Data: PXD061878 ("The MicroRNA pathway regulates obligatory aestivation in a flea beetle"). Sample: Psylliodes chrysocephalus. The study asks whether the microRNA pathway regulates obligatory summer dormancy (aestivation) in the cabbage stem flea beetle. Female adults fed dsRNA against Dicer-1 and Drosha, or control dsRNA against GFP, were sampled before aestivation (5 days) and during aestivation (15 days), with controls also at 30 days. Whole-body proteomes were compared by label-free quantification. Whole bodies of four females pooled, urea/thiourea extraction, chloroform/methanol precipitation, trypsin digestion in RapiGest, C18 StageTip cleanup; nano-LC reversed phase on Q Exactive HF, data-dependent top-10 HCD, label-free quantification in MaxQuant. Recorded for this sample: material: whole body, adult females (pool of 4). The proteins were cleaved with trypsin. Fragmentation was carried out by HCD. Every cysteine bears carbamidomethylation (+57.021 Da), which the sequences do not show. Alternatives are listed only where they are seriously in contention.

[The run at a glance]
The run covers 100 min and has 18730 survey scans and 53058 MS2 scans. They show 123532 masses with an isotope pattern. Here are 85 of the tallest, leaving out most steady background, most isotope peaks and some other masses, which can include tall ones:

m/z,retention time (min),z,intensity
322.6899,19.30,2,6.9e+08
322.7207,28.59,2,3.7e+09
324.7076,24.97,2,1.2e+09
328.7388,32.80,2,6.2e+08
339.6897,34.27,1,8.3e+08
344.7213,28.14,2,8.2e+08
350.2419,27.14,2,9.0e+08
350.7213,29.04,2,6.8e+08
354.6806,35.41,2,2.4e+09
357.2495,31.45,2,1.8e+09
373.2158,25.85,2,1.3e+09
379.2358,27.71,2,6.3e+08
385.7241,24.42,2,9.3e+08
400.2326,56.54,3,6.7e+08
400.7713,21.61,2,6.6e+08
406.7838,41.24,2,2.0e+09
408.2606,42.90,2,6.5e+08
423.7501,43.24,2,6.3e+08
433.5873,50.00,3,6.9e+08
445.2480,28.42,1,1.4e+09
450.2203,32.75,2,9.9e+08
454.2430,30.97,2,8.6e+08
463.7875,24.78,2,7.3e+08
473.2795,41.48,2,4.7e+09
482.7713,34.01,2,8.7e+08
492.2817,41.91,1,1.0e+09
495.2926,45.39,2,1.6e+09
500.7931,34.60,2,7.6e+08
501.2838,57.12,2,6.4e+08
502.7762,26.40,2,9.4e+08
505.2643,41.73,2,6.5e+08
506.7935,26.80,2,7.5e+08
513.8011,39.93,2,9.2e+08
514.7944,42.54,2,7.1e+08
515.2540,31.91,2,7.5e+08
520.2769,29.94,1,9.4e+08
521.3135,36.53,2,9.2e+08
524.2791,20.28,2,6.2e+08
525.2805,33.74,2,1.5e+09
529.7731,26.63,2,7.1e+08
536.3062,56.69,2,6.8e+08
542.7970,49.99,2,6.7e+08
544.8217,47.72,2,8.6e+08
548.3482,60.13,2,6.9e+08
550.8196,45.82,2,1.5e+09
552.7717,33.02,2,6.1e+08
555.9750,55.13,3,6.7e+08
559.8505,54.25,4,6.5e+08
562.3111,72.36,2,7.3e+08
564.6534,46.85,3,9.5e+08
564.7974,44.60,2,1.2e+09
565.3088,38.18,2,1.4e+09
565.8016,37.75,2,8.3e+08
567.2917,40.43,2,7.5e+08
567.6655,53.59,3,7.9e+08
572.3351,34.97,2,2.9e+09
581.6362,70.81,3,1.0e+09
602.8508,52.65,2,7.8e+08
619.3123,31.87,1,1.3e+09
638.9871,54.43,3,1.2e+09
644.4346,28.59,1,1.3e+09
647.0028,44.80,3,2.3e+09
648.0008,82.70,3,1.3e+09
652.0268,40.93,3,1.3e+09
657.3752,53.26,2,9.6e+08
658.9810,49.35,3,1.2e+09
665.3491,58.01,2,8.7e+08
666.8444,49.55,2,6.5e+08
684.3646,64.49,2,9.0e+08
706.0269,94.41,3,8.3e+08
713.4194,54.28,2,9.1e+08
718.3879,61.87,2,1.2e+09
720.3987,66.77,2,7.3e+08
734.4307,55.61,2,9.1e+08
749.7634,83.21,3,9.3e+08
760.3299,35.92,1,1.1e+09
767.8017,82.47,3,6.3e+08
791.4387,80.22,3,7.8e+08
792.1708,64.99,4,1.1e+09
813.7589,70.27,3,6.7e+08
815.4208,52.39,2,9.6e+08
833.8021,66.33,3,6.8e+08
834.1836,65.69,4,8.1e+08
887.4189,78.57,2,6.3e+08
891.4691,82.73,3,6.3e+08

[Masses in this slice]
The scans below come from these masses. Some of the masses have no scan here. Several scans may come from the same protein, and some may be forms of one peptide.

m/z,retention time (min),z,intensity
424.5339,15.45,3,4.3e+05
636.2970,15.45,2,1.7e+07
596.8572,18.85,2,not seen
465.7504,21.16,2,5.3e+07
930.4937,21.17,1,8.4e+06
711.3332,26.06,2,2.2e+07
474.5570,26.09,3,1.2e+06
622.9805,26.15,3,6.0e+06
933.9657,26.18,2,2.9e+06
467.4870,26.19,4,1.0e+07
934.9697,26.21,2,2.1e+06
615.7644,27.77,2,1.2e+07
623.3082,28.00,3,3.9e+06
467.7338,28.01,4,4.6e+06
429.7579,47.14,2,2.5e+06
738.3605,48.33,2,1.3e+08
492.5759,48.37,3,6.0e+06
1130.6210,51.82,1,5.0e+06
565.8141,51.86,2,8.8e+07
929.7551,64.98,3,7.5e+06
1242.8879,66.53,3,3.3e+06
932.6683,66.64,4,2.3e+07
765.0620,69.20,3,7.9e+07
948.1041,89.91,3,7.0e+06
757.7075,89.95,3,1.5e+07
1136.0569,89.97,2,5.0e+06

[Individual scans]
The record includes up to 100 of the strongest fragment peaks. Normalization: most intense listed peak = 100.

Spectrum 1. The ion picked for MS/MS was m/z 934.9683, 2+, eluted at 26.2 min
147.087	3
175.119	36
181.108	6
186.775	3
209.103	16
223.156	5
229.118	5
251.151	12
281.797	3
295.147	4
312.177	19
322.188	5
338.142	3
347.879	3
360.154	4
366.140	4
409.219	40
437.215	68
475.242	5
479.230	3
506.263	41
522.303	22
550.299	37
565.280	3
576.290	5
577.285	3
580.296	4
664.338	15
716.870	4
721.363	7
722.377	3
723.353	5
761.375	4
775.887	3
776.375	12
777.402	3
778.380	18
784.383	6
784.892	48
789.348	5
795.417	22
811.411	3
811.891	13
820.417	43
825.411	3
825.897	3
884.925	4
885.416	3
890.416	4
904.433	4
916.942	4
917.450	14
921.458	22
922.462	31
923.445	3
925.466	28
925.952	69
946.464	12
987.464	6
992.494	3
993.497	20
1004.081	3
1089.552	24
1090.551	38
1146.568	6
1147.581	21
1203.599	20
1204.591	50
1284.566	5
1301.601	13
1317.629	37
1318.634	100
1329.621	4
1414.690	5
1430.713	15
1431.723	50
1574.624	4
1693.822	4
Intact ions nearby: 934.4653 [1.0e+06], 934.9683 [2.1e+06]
Candidate sequences:
- VEAHLNGGPAPTFTYHR selected as M+2 [99%]
Source protein: Glycoside hydrolase family protein 48 (PSYICH_LOCUS4914, A0A9P0CRY6)
Fragment ions:
- y(1), 175.12
- b(2), 229.12
- y(2)-NH3, 295.15
- y(2), 312.18
- internal AHL, 322.19
- a(4), 409.22
- b(4), 437.22
- y(3), 475.24
- a(5), 522.30
- b(5), 550.30
- y(10)-NH3^2, 565.28
- y(4), 576.29
- b(6), 664.34
- b(7), 721.36
- y(5), 723.35
- y(14)-NH3^2, 775.89
- b(8), 778.38
- y(14)^2, 784.38
- y(15)-NH3^2, 811.41
- y(7)-NH3, 904.43
- y(7), 921.46
- y(7) M+1, 922.46
- p-NH3^2, 925.47
- b(10), 946.46
- y(8), 992.49
- y(8) M+1, 993.50
- y(9), 1089.55
- y(9) M+1, 1090.55
- y(10), 1146.57
- y(10) M+1, 1147.58
- y(11), 1203.60
- y(12), 1317.63
- y(12) M+1, 1318.63
- y(13), 1430.71
- y(13) M+1, 1431.72

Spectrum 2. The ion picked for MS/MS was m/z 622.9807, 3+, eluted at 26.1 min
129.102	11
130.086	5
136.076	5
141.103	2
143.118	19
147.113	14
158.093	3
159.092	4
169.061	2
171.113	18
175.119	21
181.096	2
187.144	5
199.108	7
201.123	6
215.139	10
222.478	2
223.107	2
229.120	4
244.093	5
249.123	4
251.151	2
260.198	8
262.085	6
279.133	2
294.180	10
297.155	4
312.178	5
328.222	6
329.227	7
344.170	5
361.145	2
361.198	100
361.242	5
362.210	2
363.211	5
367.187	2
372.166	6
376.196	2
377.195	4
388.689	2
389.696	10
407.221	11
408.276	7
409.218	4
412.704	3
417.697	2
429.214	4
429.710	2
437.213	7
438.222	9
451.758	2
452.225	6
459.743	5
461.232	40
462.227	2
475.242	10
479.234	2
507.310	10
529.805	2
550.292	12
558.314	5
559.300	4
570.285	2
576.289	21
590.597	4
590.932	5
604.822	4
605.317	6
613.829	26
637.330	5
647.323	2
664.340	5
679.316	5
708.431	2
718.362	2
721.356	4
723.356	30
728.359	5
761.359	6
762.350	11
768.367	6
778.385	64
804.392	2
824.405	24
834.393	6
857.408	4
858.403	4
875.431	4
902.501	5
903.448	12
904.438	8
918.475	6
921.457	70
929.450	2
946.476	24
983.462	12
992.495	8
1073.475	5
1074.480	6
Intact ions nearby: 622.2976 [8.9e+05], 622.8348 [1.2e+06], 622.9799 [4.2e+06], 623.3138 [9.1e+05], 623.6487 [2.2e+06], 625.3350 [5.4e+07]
Candidate sequences:
- VEAHLNGGPAPTFTYHR [99%]
Source protein: Glycoside hydrolase family protein 48 (PSYICH_LOCUS4914, A0A9P0CRY6)
Fragment ions:
- immonium Y, 136.08
- y(1)-NH3, 158.09
- internal PT-CO, 171.11
- y(1), 175.12
- internal PT-H2O, 181.10
- internal PT, 199.11
- a(2), 201.12
- b(2), 229.12
- internal TF, 249.12
- internal HL, 251.15
- y(2), 312.18
- b(8)^2, 389.70
- a(4), 409.22
- y(6)^2, 412.70
- b(9)-H2O^2, 429.21
- b(9)-NH3^2, 429.71
- b(4), 437.21
- b(9)^2, 438.22
- y(7)-H2O^2, 452.23
- y(7)^2, 461.23
- y(3), 475.24
- y(4), 576.29
- b(6), 664.34
- b(7), 721.36
- y(5), 723.36
- b(8)-NH3, 761.36
- b(8), 778.39
- y(6), 824.41
- b(9)-NH3, 858.40
- b(9), 875.43
- y(7)-H2O, 903.45
- y(7)-NH3, 904.44
- a(10), 918.48
- y(7), 921.46
- b(10)-NH3, 929.45
- b(10), 946.48
- y(8), 992.50

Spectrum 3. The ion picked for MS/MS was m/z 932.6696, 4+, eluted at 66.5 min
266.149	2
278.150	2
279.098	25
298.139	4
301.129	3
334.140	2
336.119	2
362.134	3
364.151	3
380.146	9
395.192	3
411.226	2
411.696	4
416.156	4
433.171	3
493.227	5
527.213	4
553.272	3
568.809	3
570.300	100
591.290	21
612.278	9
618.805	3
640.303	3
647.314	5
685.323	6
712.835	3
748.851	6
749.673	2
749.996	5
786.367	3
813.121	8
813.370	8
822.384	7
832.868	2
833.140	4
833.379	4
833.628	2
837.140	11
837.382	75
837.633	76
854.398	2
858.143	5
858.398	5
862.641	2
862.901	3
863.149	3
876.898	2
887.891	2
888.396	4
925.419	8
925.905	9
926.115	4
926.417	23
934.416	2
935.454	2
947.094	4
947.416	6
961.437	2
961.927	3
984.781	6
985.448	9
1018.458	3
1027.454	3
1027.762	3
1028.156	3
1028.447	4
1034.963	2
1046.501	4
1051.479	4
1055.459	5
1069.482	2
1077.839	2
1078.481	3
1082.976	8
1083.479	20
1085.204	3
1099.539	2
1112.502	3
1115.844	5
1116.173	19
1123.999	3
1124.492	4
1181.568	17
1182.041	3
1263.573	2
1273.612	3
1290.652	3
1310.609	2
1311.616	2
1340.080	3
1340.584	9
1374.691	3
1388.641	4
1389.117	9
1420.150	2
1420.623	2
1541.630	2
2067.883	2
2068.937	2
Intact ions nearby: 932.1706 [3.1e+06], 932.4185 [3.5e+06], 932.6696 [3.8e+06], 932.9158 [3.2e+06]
Candidate sequences:
- YDTPPAELTQNTFHGMFYDWEPVYHDPPSNR selected as M+3 [95%]
Source protein: Glycoside hydrolase family protein 48 (PSYICH_LOCUS4914, A0A9P0CRY6)
Fragment ions:
- internal PPA, 266.15
- b(2), 279.10
- internal PAE, 298.14
- b(3)-H2O, 362.13
- b(3), 380.15
- internal PPAE, 395.19
- internal PAEL, 411.23
- y(7)^2, 411.70
- internal YHD, 416.16
- y(8)^2, 493.23
- y(5)-NH3, 553.27
- y(5), 570.30
- y(10)^2, 591.29
- internal PVYHD, 612.28
- y(6), 685.32
- y(12)^2, 748.85
- y(18)^3, 749.67
- y(7), 822.38
- y(14)^2, 887.89
- y(14)^2 M+1, 888.40
- y(15)^2, 961.44
- y(8), 985.45
- y(25)^3, 1027.45
- y(17)^2, 1055.46
- y(27)^3, 1083.48
- y(28)^3, 1115.84
- y(28)^3 M+1, 1116.17
- y(18)^2, 1124.00
- y(18)^2 M+1, 1124.49
- y(10), 1181.57
- y(11), 1310.61
- y(11) M+1, 1311.62

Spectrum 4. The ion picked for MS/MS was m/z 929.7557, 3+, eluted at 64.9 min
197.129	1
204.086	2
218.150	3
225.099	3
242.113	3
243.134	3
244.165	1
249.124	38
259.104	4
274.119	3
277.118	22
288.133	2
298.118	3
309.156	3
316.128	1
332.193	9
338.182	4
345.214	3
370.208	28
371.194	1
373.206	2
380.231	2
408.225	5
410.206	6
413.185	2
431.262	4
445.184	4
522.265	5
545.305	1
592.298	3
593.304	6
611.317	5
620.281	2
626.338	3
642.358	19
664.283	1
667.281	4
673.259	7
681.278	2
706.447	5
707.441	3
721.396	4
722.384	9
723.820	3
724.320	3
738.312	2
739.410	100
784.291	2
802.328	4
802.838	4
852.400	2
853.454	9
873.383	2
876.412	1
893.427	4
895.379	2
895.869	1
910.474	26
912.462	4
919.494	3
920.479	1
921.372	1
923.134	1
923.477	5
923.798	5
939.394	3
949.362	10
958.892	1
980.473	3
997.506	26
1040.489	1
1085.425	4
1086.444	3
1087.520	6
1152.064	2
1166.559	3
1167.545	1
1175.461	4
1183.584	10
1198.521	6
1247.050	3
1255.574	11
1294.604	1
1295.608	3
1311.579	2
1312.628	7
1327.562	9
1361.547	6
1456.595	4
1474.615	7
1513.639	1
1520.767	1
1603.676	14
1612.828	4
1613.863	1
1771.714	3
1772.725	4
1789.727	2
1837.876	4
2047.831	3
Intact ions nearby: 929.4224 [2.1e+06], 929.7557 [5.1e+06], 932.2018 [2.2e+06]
Candidate sequences:
- FEN(+0.98)GDFTHPEWIEWSGNPPNVNAK selected as M+1 [90%]
Source protein: Glycoside hydrolase family protein 48 (PSYICH_LOCUS4914, A0A9P0CRY6)
Fragment ions:
- y(2), 218.15
- internal IE, 243.13
- a(2), 249.12
- b(2)-H2O, 259.10
- internal WS, 274.12
- b(2), 277.12
- internal EW-CO, 288.13
- internal EW-H2O, 298.12
- internal NPP, 309.16
- internal EW, 316.13
- y(3), 332.19
- y(7)^2, 370.21
- internal PPNV, 408.23
- internal PEW, 413.19
- y(4), 431.26
- internal WSGN, 445.18
- internal PPNVN, 522.27
- y(5), 545.31
- y(11)^2, 592.30
- internal PPNVNA, 593.30
- y(6), 642.36
- b(11)^2, 681.28
- y(7)-NH3, 722.38
- y(7), 739.41
- b(13)^2, 802.33
- y(8), 853.45
- b(14)^2, 895.38
- y(9), 910.47
- a(8), 921.37
- b(8), 949.36
- b(16)-NH3^2, 958.89
- y(10)-NH3, 980.47
- y(10), 997.51
- y(11)-NH3, 1166.56
- b(10), 1175.46
- y(11), 1183.58
- y(22)-NH3^2, 1247.05
- y(22)^2, 1255.57
- y(12)-H2O, 1294.60
- y(12)-NH3, 1295.61
- b(23)-H2O^2, 1311.58
- y(12), 1312.63
- b(11), 1361.55
- b(12), 1474.62
- b(13), 1603.68
- b(14)-NH3, 1772.73
- b(14), 1789.73
- y(16), 1837.88
- b(17), 2047.83

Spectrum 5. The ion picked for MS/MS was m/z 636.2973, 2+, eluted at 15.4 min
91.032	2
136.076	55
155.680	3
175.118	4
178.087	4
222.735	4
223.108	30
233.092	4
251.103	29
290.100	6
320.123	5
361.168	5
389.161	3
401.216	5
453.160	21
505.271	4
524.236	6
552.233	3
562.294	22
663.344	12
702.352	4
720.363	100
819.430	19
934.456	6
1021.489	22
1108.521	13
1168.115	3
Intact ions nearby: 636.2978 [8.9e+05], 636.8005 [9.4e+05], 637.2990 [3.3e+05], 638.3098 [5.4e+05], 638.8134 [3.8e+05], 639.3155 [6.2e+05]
Candidate sequences:
- YSSDVGTGSATAR [99%]
Source protein: Glycoside hydrolase family protein 48 (PSYICH_LOCUS4914, A0A9P0CRY6)
Fragment ions:
- immonium Y, 136.08
- y(1), 175.12
- a(2), 223.11
- b(2)-H2O, 233.09
- b(2), 251.10
- internal SSD, 290.10
- b(3)-H2O, 320.12
- y(4)-NH3, 401.22
- b(4), 453.16
- y(5), 505.27
- a(5), 524.24
- b(5), 552.23
- y(6), 562.29
- y(7), 663.34
- y(8)-H2O, 702.35
- y(8), 720.36
- y(9), 819.43
- y(10), 934.46
- y(11), 1021.49
- y(12), 1108.52

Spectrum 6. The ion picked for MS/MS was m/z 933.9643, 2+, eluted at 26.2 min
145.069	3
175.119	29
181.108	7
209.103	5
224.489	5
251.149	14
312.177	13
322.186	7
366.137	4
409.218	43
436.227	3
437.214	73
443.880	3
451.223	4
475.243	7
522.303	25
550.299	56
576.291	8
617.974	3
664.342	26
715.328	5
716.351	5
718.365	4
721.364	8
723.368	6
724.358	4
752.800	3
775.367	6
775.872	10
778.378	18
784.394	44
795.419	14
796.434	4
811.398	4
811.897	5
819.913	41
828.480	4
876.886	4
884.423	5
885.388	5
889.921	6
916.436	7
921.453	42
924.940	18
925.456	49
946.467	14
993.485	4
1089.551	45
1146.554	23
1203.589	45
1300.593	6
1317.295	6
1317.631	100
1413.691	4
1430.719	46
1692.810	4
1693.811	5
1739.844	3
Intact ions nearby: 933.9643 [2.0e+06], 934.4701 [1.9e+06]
The same neutral mass as scan 2, at another charge and at about the same time. The peaks in common include that scan's b(8), b(10), y(1), y(2), y(3), y(4), y(5) and y(7).
Candidate sequences:
- VEAHLNGGPAPTFTYHR [99%]
Source protein: Glycoside hydrolase family protein 48 (PSYICH_LOCUS4914, A0A9P0CRY6)
Fragment ions:
- y(1), 175.12
- internal AH-CO, 181.11
- internal AH, 209.10
- internal HL, 251.15
- y(2), 312.18
- internal AHL, 322.19
- a(4), 409.22
- internal AHLN, 436.23
- b(4), 437.21
- y(3), 475.24
- a(5), 522.30
- b(5), 550.30
- y(4), 576.29
- b(6), 664.34
- b(7), 721.36
- y(5), 723.37
- y(14)-NH3^2, 775.87
- b(8), 778.38
- y(14)^2, 784.39
- y(15)-NH3^2, 811.40
- y(15)-NH3^2 M+1, 811.90
- y(15)^2, 819.91
- y(16)^2, 884.42
- y(7), 921.45
- p-NH3^2, 925.46
- b(10), 946.47
- y(9), 1089.55
- y(10), 1146.55
- y(11), 1203.59
- y(12)-NH3, 1300.59
- y(12), 1317.63
- y(13)-NH3, 1413.69
- y(13), 1430.72
- b(16), 1692.81
- b(16) M+1, 1693.81

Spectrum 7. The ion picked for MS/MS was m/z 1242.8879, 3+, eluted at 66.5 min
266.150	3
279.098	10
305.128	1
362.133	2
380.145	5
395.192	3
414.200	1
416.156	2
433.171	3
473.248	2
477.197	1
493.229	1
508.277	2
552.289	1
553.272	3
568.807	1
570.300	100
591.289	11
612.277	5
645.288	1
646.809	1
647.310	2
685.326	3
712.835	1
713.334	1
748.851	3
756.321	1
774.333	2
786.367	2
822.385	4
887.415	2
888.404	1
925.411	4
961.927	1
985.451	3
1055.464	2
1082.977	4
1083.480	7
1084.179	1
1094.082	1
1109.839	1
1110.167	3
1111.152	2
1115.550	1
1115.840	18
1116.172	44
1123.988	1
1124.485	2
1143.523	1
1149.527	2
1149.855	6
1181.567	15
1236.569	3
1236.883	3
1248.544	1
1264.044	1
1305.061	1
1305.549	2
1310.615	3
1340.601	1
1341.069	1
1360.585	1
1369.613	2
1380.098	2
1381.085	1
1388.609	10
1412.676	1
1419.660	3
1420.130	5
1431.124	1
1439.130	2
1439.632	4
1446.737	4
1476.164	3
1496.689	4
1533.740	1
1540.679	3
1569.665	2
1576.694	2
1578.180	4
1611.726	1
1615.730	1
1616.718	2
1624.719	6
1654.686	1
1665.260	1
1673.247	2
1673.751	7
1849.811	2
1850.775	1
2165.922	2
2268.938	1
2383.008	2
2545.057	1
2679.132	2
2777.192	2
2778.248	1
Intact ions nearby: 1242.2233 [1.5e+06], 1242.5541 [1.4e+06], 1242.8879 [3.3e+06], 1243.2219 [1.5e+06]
Candidate sequences:
- YDTPPAELTQNTFHGMFYDWEPVYHDPPSNR selected as M+2 [99%]
Source protein: Glycoside hydrolase family protein 48 (PSYICH_LOCUS4914, A0A9P0CRY6)
Fragment ions:
- internal PPA, 266.15
- b(2), 279.10
- b(3)-H2O, 362.13
- b(3), 380.15
- internal PPAE, 395.19
- internal YHD, 416.16
- y(4), 473.25
- b(4), 477.20
- y(8)^2, 493.23
- internal PPAEL, 508.28
- y(5)-H2O, 552.29
- y(5)-NH3, 553.27
- y(5), 570.30
- y(10)^2, 591.29
- internal PVYHD, 612.28
- b(6), 645.29
- y(11)-H2O^2, 646.81
- y(11)-H2O^2 M+1, 647.31
- y(6), 685.33
- y(12)^2, 748.85
- b(7)-H2O, 756.32
- b(7), 774.33
- y(7), 822.39
- b(8), 887.42
- y(8), 985.45
- y(17)^2, 1055.46
- y(28)^3, 1115.84
- y(28)^3 M+1, 1116.17
- y(18)^2, 1123.99
- y(18)^2 M+1, 1124.49
- y(29)^3, 1149.53
- y(29)^3 M+1, 1149.86
- y(10), 1181.57
- b(21)-NH3^2, 1264.04
- y(21)^2, 1305.06
- y(11), 1310.62
- y(22)-NH3^2, 1360.59
- y(24)^2, 1476.16
- y(12), 1496.69
- y(25)^2, 1540.68
- b(26)-NH3^2, 1569.67
- b(26)^2, 1578.18
- y(13), 1611.73
- b(14), 1615.73
- y(27)^2, 1624.72
- y(28)^2, 1673.25
- y(28)^2 M+1, 1673.75

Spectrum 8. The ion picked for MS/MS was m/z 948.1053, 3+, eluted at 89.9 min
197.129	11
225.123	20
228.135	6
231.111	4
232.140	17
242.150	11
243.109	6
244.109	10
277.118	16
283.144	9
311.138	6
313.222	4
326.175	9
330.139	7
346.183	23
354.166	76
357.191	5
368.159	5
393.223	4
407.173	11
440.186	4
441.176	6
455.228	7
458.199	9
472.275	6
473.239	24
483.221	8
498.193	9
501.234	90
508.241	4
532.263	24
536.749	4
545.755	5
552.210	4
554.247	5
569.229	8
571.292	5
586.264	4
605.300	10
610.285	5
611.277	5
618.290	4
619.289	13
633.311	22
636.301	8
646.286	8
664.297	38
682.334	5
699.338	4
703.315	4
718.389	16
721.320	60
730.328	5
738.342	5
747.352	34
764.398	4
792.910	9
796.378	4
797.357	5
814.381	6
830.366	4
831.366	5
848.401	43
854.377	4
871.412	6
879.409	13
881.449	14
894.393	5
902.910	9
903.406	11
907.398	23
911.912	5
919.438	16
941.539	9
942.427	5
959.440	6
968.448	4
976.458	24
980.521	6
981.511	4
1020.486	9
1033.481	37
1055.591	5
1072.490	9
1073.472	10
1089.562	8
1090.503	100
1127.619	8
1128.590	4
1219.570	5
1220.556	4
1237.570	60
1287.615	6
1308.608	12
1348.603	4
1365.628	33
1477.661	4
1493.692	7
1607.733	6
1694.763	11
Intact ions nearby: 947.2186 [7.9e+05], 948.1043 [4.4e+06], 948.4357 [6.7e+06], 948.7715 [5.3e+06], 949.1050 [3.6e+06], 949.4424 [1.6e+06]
Candidate sequences:
- (-17.03)-QLEFYGWLQSNQGAFGGGATNTWNGR [99%]
Source protein: Glycoside hydrolase family protein 48 (PSYICH_LOCUS4914, A0A9P0CRY6)
Fragment ions:
- a(2), 197.13
- b(2), 225.12
- y(2), 232.14
- internal LQ, 242.15
- internal NQ, 243.11
- internal GW, 244.11
- internal EF, 277.12
- internal FY-CO, 283.14
- internal FY, 311.14
- a(3), 326.18
- internal QSN, 330.14
- y(3), 346.18
- b(3), 354.17
- internal GWL, 357.19
- internal FYG, 368.16
- internal YGW, 407.17
- internal QSNQ, 458.20
- a(4), 473.24
- b(4)-H2O, 483.22
- b(4), 501.23
- y(10)-H2O^2, 508.24
- y(4), 532.26
- y(11)-H2O^2, 536.75
- y(11)^2, 545.76
- y(12)-H2O^2, 610.29
- y(12)^2, 619.29
- y(5), 633.31
- a(5), 636.30
- b(5)-H2O, 646.29
- b(5), 664.30
- b(6)-H2O, 703.32
- b(6), 721.32
- y(6)-NH3, 730.33
- y(15)-H2O^2, 738.34
- y(6), 747.35
- y(7)-NH3, 831.37
- y(7), 848.40
- a(7), 879.41
- y(18)-H2O^2, 902.91
- y(18)-NH3^2, 903.41
- b(7), 907.40
- y(18)^2, 911.91
- y(8), 919.44
- p-NH3^3, 942.43
- y(9)-NH3, 959.44
- y(19)^2, 968.45
- y(9), 976.46
- b(8), 1020.49
- y(10), 1033.48
- y(11)-H2O, 1072.49
- y(11)-NH3, 1073.47
- y(11), 1090.50
- y(12)-H2O, 1219.57
- y(12), 1237.57
- y(13), 1308.61
- y(14)-NH3, 1348.60
- y(14), 1365.63
- y(15), 1493.69
- y(16), 1607.73
- y(17), 1694.76

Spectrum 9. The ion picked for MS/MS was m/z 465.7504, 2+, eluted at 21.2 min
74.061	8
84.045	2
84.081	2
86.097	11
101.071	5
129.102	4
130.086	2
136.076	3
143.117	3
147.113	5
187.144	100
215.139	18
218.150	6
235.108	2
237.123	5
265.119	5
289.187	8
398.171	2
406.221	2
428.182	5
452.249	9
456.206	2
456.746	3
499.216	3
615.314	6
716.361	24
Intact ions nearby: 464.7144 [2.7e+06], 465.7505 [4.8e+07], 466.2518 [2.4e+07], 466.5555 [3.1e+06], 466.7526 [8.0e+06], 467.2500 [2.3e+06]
Candidate sequences:
- TLTYYAAK [99%]
Source protein: Glycoside hydrolase family protein 48 (PSYICH_LOCUS4914, A0A9P0CRY6)
Fragment ions:
- a(1), 74.06
- immonium K-NH3, 84.08
- immonium L/I, 86.10
- y(1)-H2O, 129.10
- y(1)-NH3, 130.09
- immonium Y, 136.08
- y(1), 147.11
- a(2), 187.14
- b(2), 215.14
- y(2), 218.15
- internal YA, 235.11
- internal TY-CO, 237.12
- internal TY, 265.12
- y(3), 289.19
- internal YYA, 398.17
- y(7)-H2O^2, 406.22
- internal TYY, 428.18
- y(4), 452.25
- p-H2O^2, 456.75
- internal TYYA, 499.22
- y(5), 615.31
- y(6), 716.36

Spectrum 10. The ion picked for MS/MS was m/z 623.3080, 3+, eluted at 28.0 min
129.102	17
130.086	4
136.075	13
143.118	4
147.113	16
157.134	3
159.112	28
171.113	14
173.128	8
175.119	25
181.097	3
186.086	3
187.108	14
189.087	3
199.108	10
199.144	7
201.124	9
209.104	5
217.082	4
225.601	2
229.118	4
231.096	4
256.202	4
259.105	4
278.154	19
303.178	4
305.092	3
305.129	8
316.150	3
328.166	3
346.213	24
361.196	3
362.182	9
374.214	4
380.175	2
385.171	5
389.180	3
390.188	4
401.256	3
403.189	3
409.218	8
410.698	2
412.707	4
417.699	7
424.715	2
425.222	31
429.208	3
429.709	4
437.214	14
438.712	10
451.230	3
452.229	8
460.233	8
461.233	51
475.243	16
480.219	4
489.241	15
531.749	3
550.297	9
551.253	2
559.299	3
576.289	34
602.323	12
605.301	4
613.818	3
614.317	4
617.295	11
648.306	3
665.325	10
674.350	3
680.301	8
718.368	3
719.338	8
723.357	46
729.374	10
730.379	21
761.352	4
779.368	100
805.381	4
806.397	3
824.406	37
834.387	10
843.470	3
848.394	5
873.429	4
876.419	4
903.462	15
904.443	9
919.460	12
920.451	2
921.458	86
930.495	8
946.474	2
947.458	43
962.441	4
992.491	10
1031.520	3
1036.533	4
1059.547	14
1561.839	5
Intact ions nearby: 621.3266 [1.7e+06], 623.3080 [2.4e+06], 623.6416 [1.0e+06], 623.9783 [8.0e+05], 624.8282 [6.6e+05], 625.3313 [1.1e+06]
Against scan 2, the neutral mass is about 0.98 Da heavier. Recurring here: that scan's y(3), y(4), y(5), y(6), y(6)^2, y(7), y(7)^2 and y(8). Shifted by that mass, divided by the ion's charge: that scan's b(6) to 665.33, b(8) to 779.37, b(8)^2 to 390.19, b(9) to 876.42, b(9)^2 to 438.71.
Candidate sequences:
- VEAHLN(+0.98)GGPAPTFTYHR [99%]
Source protein: Glycoside hydrolase family protein 48 (PSYICH_LOCUS4914, A0A9P0CRY6)
Fragment ions:
- immonium Y, 136.08
- internal PT-CO, 171.11
- y(1), 175.12
- internal PT-H2O, 181.10
- internal PT, 199.11
- a(2), 201.12
- internal AH, 209.10
- b(2), 229.12
- y(5)^2, 362.18
- b(8)^2, 390.19
- a(4), 409.22
- y(6)^2, 412.71
- b(9)-H2O^2, 429.71
- b(4), 437.21
- b(9)^2, 438.71
- internal EAHL, 451.23
- y(7)-H2O^2, 452.23
- y(7)^2, 461.23
- y(3), 475.24
- b(5), 550.30
- y(4), 576.29
- b(6), 665.33
- y(5), 723.36
- b(8)-H2O, 761.35
- b(8), 779.37
- y(6)-H2O, 806.40
- y(6), 824.41
- b(9), 876.42
- a(10), 919.46
- y(7), 921.46
- b(10), 947.46
- y(8), 992.49

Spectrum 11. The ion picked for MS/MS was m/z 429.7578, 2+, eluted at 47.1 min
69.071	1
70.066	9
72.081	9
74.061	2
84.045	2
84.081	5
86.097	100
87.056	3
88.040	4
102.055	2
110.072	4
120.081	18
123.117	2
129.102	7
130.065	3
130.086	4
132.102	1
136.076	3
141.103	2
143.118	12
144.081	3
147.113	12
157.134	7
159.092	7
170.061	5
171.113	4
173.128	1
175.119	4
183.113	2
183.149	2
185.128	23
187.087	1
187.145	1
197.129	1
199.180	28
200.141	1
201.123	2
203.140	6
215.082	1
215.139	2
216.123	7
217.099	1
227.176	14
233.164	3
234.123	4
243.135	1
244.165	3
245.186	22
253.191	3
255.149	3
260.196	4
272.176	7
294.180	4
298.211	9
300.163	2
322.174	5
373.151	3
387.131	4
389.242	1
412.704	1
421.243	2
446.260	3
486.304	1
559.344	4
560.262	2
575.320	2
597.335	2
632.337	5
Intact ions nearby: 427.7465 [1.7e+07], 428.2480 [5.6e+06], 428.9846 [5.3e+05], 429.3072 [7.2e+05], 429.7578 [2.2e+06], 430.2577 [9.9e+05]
Candidate sequences:
- WIIGEIK [99%]
Source protein: Glycoside hydrolase family protein 48 (PSYICH_LOCUS4914, A0A9P0CRY6)
Fragment ions:
- immonium E-H2O, 84.05
- immonium K-NH3, 84.08
- immonium L/I, 86.10
- immonium E, 102.06
- y(1)-H2O, 129.10
- y(1)-NH3, 130.09
- y(1), 147.11
- immonium W, 159.09
- y(2), 260.20
- a(2), 272.18
- y(3), 389.24
- p-NH3^2, 421.24
- y(4), 446.26
- y(5), 559.34

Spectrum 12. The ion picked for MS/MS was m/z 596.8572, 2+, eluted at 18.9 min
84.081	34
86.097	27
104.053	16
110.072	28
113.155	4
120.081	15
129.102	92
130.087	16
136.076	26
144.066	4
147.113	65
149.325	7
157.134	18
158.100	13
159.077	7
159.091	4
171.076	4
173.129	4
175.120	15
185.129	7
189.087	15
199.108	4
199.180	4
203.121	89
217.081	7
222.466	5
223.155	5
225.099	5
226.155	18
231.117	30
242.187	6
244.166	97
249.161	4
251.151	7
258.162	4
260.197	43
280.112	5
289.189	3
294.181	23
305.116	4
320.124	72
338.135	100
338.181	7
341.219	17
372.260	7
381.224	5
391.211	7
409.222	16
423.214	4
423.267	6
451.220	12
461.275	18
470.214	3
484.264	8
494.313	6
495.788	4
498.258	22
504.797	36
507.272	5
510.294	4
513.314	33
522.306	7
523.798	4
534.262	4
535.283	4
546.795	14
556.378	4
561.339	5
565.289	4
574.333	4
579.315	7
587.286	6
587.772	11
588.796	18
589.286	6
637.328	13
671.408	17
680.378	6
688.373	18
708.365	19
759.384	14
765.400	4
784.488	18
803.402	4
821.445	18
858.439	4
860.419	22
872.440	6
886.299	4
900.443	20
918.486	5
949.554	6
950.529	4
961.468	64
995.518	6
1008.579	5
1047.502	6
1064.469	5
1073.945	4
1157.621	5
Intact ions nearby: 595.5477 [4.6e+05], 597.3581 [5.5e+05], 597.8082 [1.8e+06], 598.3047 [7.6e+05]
Candidate sequences:
- ALSHIDALKPK [99%]
Source protein: Glycoside hydrolase family protein 48 (PSYICH_LOCUS4914, A0A9P0CRY6)
Fragment ions:
- immonium K-NH3, 84.08
- immonium L/I, 86.10
- immonium H, 110.07
- y(1)-H2O, 129.10
- y(1)-NH3, 130.09
- y(1), 147.11
- a(2), 157.13
- b(2), 185.13
- y(2)-H2O, 226.16
- y(2), 244.17
- internal LSH, 338.18
- y(3), 372.26
- a(4), 381.22
- b(4)-H2O, 391.21
- b(4), 409.22
- y(8)^2, 461.28
- y(9)-H2O^2, 495.79
- y(9)^2, 504.80
- b(5), 522.31
- b(10)^2, 523.80
- y(5), 556.38
- y(10)^2, 561.34
- b(6), 637.33
- y(6), 671.41
- b(7), 708.37
- y(7), 784.49
- b(8), 821.45
- b(9), 949.55
- y(9), 1008.58

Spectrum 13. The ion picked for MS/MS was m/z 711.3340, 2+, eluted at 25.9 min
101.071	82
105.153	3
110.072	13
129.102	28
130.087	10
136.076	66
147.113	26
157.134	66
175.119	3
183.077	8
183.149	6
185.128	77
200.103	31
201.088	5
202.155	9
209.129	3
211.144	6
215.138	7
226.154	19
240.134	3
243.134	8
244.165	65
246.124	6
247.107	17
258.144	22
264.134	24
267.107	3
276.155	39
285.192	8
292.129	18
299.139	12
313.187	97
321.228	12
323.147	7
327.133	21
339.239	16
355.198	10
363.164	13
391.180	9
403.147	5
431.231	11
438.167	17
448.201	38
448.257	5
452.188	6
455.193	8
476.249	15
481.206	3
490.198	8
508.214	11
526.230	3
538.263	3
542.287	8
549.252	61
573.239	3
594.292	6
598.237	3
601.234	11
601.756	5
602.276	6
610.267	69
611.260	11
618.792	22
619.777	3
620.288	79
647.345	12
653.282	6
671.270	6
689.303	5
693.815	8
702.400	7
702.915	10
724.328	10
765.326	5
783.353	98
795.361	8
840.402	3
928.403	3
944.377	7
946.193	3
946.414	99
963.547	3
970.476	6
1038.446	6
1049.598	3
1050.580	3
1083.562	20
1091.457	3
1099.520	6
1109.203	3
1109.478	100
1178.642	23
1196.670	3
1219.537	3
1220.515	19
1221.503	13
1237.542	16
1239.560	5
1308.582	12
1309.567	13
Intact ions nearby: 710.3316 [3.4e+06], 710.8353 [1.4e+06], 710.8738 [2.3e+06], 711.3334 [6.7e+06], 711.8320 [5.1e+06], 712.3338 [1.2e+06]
Candidate sequences:
- LAQYYYATGDEK [99%]
Source protein: Glycoside hydrolase family protein 48 (PSYICH_LOCUS4914, A0A9P0CRY6)
Fragment ions:
- immonium Q, 101.07
- y(1)-H2O, 129.10
- y(1)-NH3, 130.09
- immonium Y, 136.08
- y(1), 147.11
- a(2), 157.13
- b(2), 185.13
- internal AQ, 200.10
- y(2)-H2O, 258.14
- internal QY-CO, 264.13
- y(2), 276.16
- a(3), 285.19
- internal QY, 292.13
- internal YY-CO, 299.14
- b(3), 313.19
- internal YY, 327.13
- internal AQY, 363.16
- y(3), 391.18
- internal TGDE, 403.15
- y(4), 448.20
- a(4), 448.26
- internal QYY, 455.19
- b(4), 476.25
- internal YYY, 490.20
- internal AQYY, 526.23
- y(5), 549.25
- y(6)-H2O, 602.28
- y(10)-H2O^2, 610.27
- y(6), 620.29
- y(7), 783.35
- y(8)-H2O, 928.40
- y(8), 946.41
- y(9)-H2O, 1091.46
- y(9), 1109.48
- y(10)-NH3, 1220.52
- y(10), 1237.54
- y(11), 1308.58

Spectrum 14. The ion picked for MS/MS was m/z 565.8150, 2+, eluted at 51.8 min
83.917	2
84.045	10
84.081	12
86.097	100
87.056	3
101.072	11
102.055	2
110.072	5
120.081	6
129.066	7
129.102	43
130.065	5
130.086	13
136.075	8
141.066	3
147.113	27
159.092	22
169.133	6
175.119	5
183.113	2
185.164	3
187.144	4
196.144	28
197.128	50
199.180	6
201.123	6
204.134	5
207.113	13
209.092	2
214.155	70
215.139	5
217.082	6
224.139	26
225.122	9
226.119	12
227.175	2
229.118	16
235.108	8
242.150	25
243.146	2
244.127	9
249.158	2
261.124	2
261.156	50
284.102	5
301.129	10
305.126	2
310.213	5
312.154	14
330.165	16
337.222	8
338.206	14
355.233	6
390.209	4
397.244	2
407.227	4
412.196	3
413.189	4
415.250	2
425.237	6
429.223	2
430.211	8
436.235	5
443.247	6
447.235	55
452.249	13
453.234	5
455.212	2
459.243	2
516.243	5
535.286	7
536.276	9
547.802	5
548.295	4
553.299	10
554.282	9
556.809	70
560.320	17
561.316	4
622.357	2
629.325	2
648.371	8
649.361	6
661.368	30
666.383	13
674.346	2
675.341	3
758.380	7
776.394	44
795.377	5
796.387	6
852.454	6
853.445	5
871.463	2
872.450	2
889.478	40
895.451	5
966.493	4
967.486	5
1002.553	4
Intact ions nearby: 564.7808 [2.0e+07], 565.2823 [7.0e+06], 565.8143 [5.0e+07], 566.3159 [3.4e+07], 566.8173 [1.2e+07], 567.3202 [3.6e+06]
Candidate sequences:
- QLLDTIWNK [99%]
Source protein: Glycoside hydrolase family protein 48 (PSYICH_LOCUS4914, A0A9P0CRY6)
Fragment ions:
- immonium Q-NH3, 84.05
- immonium K-NH3, 84.08
- immonium L/I, 86.10
- immonium N, 87.06
- a(1), 101.07
- y(1)-H2O, 129.10
- y(1)-NH3, 130.09
- y(1), 147.11
- immonium W, 159.09
- internal TI-CO, 187.14
- internal TI-H2O, 197.13
- internal LL-CO, 199.18
- internal LD-CO, 201.12
- a(2), 214.16
- internal TI, 215.14
- internal DT, 217.08
- b(2)-H2O, 224.14
- b(2)-NH3, 225.12
- internal LL, 227.18
- internal LD, 229.12
- b(2), 242.15
- y(2)-H2O, 243.15
- y(2)-NH3, 244.13
- y(2), 261.16
- internal WN, 301.13
- internal LDT-H2O, 312.15
- internal LDT, 330.17
- b(3)-H2O, 337.22
- b(3)-NH3, 338.21
- b(3), 355.23
- y(3)-H2O, 429.22
- y(3)-NH3, 430.21
- y(7)-H2O^2, 436.24
- internal LLDT, 443.25
- y(3), 447.24
- b(4)-H2O, 452.25
- b(4)-NH3, 453.23
- internal DTIW, 516.24
- b(5)-H2O, 553.30
- b(5)-NH3, 554.28
- p-H2O^2, 556.81
- y(4), 560.32
- y(5), 661.37
- b(6)-H2O, 666.38
- y(6)-H2O, 758.38
- y(6), 776.39
- b(7)-H2O, 852.45
- b(7)-NH3, 853.45
- y(7)-H2O, 871.46
- y(7)-NH3, 872.45
- y(7), 889.48
- b(8)-NH3, 967.49
- y(8), 1002.55

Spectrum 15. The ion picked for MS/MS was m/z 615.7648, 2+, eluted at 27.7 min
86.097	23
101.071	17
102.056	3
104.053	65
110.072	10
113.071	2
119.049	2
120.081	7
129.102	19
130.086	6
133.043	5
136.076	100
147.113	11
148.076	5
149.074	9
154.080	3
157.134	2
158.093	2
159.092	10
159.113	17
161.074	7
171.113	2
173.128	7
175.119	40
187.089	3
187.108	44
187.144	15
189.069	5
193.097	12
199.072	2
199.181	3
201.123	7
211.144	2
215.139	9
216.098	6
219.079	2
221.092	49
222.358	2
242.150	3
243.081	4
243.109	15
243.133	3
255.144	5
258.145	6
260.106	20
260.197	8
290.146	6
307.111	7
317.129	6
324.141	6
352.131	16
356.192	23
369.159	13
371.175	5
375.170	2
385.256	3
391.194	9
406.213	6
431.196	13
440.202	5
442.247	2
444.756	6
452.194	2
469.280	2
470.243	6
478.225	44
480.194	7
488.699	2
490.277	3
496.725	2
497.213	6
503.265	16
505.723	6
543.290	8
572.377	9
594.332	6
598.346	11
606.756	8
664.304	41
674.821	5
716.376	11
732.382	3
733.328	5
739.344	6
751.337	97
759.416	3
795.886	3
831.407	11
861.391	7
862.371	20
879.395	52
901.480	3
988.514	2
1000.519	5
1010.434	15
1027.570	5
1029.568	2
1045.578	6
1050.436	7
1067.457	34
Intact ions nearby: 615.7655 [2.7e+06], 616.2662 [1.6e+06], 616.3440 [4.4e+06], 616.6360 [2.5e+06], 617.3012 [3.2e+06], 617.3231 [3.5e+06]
Candidate sequences:
- YGMQSWSTDR [99%]
Source protein: Glycoside hydrolase family protein 48 (PSYICH_LOCUS4914, A0A9P0CRY6)
Fragment ions:
- immonium Q, 101.07
- immonium M, 104.05
- immonium Y, 136.08
- y(1)-NH3, 158.09
- immonium W, 159.09
- internal GM-CO, 161.07
- y(1), 175.12
- internal GM, 189.07
- a(2), 193.10
- internal QS, 216.10
- b(2), 221.09
- internal MQ, 260.11
- y(2), 290.15
- internal GMQ, 317.13
- a(3), 324.14
- b(3), 352.13
- y(3), 391.19
- y(7)-H2O^2, 431.20
- y(7)^2, 440.20
- a(4), 452.19
- y(4), 478.23
- b(4), 480.19
- y(8)-NH3^2, 497.21
- y(8)^2, 505.72
- p-H2O^2, 606.76
- y(5), 664.30
- y(6)-H2O, 733.33
- y(6), 751.34
- y(7)-H2O, 861.39
- y(7)-NH3, 862.37
- y(7), 879.40
- y(8), 1010.43
- y(9)-NH3, 1050.44
- y(9), 1067.46

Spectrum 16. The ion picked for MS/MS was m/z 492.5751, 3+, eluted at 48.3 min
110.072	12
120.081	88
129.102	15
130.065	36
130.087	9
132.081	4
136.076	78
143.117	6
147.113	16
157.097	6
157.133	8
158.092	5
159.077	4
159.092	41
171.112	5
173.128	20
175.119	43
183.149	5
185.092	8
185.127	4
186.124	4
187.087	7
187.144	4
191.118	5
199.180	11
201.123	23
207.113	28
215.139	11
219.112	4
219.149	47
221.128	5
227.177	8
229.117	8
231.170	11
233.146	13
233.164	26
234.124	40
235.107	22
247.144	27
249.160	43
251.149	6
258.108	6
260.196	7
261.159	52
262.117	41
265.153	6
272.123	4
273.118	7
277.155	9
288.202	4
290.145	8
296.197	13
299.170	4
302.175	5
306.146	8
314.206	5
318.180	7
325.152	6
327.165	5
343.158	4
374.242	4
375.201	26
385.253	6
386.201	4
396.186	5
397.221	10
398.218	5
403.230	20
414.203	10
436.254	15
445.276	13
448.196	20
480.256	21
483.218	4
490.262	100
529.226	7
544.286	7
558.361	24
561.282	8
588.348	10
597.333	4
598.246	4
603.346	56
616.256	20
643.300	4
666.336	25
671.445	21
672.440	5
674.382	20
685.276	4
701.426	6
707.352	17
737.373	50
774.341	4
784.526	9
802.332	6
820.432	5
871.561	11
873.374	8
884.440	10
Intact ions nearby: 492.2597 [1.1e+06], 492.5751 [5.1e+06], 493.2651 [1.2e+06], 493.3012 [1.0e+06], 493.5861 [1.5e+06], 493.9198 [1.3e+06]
Candidate sequences:
- SPSAASDWAISLDR [99%]
Source protein: Glycoside hydrolase family protein 48 (PSYICH_LOCUS4914, A0A9P0CRY6)
Fragment ions:
- a(2), 157.10
- y(1)-NH3, 158.09
- immonium W, 159.09
- y(1), 175.12
- b(2), 185.09
- b(3), 272.12
- y(2)-NH3, 273.12
- y(2), 290.15
- y(5)^2, 302.18
- b(4)-H2O, 325.15
- internal PSAA, 327.17
- b(4), 343.16
- y(3)-NH3, 386.20
- b(5)-H2O, 396.19
- y(3), 403.23
- b(5), 414.20
- b(6)-H2O, 483.22
- y(4), 490.26
- internal PSAASD, 529.23
- b(7)-H2O, 598.25
- y(5), 603.35
- b(7), 616.26
- y(6), 674.38
- a(8), 774.34
- b(8), 802.33
- b(9), 873.37
Further peaks fit a co-eluting peptide: LSIIIGQIK/2 at m/z 492.83, with y(1) 147.11, b(2) 201.12, y(2) 260.20, b(3) 314.21, y(4) 445.28, y(5) 558.36, y(6) 671.45, y(7) 784.53, y(8) 871.56

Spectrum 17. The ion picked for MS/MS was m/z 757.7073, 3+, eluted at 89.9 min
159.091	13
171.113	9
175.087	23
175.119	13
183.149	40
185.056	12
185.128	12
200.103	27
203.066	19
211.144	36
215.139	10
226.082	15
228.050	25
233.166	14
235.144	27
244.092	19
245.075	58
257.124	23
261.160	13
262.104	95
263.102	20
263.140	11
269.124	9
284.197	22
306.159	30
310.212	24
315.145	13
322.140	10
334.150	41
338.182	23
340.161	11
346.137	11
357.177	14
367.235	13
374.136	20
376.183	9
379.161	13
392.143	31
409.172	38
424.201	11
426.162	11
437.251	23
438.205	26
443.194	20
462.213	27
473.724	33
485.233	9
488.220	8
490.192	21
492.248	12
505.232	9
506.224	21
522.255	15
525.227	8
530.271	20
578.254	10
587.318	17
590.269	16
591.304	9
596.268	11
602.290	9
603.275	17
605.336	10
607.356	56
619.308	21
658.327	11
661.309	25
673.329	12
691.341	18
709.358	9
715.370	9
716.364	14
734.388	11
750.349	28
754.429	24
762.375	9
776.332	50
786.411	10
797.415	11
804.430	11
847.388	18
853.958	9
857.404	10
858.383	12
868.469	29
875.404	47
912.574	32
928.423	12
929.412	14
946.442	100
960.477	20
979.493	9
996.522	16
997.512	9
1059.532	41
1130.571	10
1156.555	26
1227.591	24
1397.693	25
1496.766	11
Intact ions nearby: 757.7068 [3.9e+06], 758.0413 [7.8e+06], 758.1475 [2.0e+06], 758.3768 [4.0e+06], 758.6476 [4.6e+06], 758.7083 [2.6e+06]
Candidate sequences:
- FWQQADVAIAQGTYGLLFNE [99%]
Source protein: Glycoside hydrolase family protein 48 (PSYICH_LOCUS4914, A0A9P0CRY6)
Fragment ions:
- immonium W, 159.09
- y(2)-H2O, 244.09
- y(2)-NH3, 245.08
- internal AQG, 257.12
- y(2), 262.10
- internal VAI, 284.20
- a(2), 306.16
- internal GTY, 322.14
- b(2), 334.15
- internal ADVA, 357.18
- internal GTYG, 379.16
- y(3)-NH3, 392.14
- y(3), 409.17
- b(3), 462.21
- y(4)-NH3, 505.23
- y(4), 522.26
- b(4), 590.27
- b(5), 661.31
- b(6), 776.33
- b(7)-H2O, 857.40
- b(7)-NH3, 858.38
- b(7), 875.40
- b(8)-H2O, 928.42
- b(8)-NH3, 929.41
- b(8), 946.44
- b(9), 1059.53
- b(10), 1130.57

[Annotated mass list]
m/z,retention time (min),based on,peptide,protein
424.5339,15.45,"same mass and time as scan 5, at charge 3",YSSDVGTGSATAR,Glycoside hydrolase family protein 48 (A0A9P0CRY6)
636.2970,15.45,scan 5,YSSDVGTGSATAR,Glycoside hydrolase family protein 48 (A0A9P0CRY6)
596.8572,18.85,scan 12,ALSHIDALKPK,Glycoside hydrolase family protein 48 (A0A9P0CRY6)
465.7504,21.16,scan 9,TLTYYAAK,Glycoside hydrolase family protein 48 (A0A9P0CRY6)
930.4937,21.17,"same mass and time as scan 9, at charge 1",TLTYYAAK,Glycoside hydrolase family protein 48 (A0A9P0CRY6)
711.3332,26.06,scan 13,LAQYYYATGDEK,Glycoside hydrolase family protein 48 (A0A9P0CRY6)
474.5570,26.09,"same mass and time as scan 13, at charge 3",LAQYYYATGDEK,Glycoside hydrolase family protein 48 (A0A9P0CRY6)
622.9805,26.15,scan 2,VEAHLNGGPAPTFTYHR,Glycoside hydrolase family protein 48 (A0A9P0CRY6)
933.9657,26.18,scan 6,VEAHLNGGPAPTFTYHR,Glycoside hydrolase family protein 48 (A0A9P0CRY6)
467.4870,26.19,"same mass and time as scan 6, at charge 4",VEAHLNGGPAPTFTYHR,Glycoside hydrolase family protein 48 (A0A9P0CRY6)
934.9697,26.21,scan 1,VEAHLNGGPAPTFTYHR selected as M+2,Glycoside hydrolase family protein 48 (A0A9P0CRY6)
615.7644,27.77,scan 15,YGMQSWSTDR,Glycoside hydrolase family protein 48 (A0A9P0CRY6)
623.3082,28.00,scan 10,VEAHLN(+0.98)GGPAPTFTYHR,Glycoside hydrolase family protein 48 (A0A9P0CRY6)
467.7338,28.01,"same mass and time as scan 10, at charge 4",VEAHLN(+0.98)GGPAPTFTYHR,Glycoside hydrolase family protein 48 (A0A9P0CRY6)
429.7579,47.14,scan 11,WIIGEIK,Glycoside hydrolase family protein 48 (A0A9P0CRY6)
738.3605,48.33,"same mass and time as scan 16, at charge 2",SPSAASDWAISLDR,Glycoside hydrolase family protein 48 (A0A9P0CRY6)
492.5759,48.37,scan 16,SPSAASDWAISLDR,Glycoside hydrolase family protein 48 (A0A9P0CRY6)
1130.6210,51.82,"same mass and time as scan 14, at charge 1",QLLDTIWNK,Glycoside hydrolase family protein 48 (A0A9P0CRY6)
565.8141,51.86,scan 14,QLLDTIWNK,Glycoside hydrolase family protein 48 (A0A9P0CRY6)
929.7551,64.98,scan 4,FEN(+0.98)GDFTHPEWIEWSGNPPNVNAK selected as M+1,Glycoside hydrolase family protein 48 (A0A9P0CRY6)
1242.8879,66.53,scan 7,YDTPPAELTQNTFHGMFYDWEPVYHDPPSNR selected as M+2,Glycoside hydrolase family protein 48 (A0A9P0CRY6)
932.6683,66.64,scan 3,YDTPPAELTQNTFHGMFYDWEPVYHDPPSNR selected as M+3,Glycoside hydrolase family protein 48 (A0A9P0CRY6)
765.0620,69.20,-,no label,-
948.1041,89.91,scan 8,(-17.03)-QLEFYGWLQSNQGAFGGGATNTWNGR,Glycoside hydrolase family protein 48 (A0A9P0CRY6)
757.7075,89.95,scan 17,FWQQADVAIAQGTYGLLFNE,Glycoside hydrolase family protein 48 (A0A9P0CRY6)
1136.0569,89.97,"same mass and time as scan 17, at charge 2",FWQQADVAIAQGTYGLLFNE,Glycoside hydrolase family protein 48 (A0A9P0CRY6)

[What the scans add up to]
- Scans 1, 2, 3, 4, 5, 6, 7, 8, 9, 10, 11, 12, 13, 14, 15, 16 and 17: 13 peptides of Glycoside hydrolase family protein 48 (PSYICH_LOCUS4914, A0A9P0CRY6). These scans cover residues 356-437, 439-460, 471-501, 505-525, 537-545 and 606-642 of its 642 residues.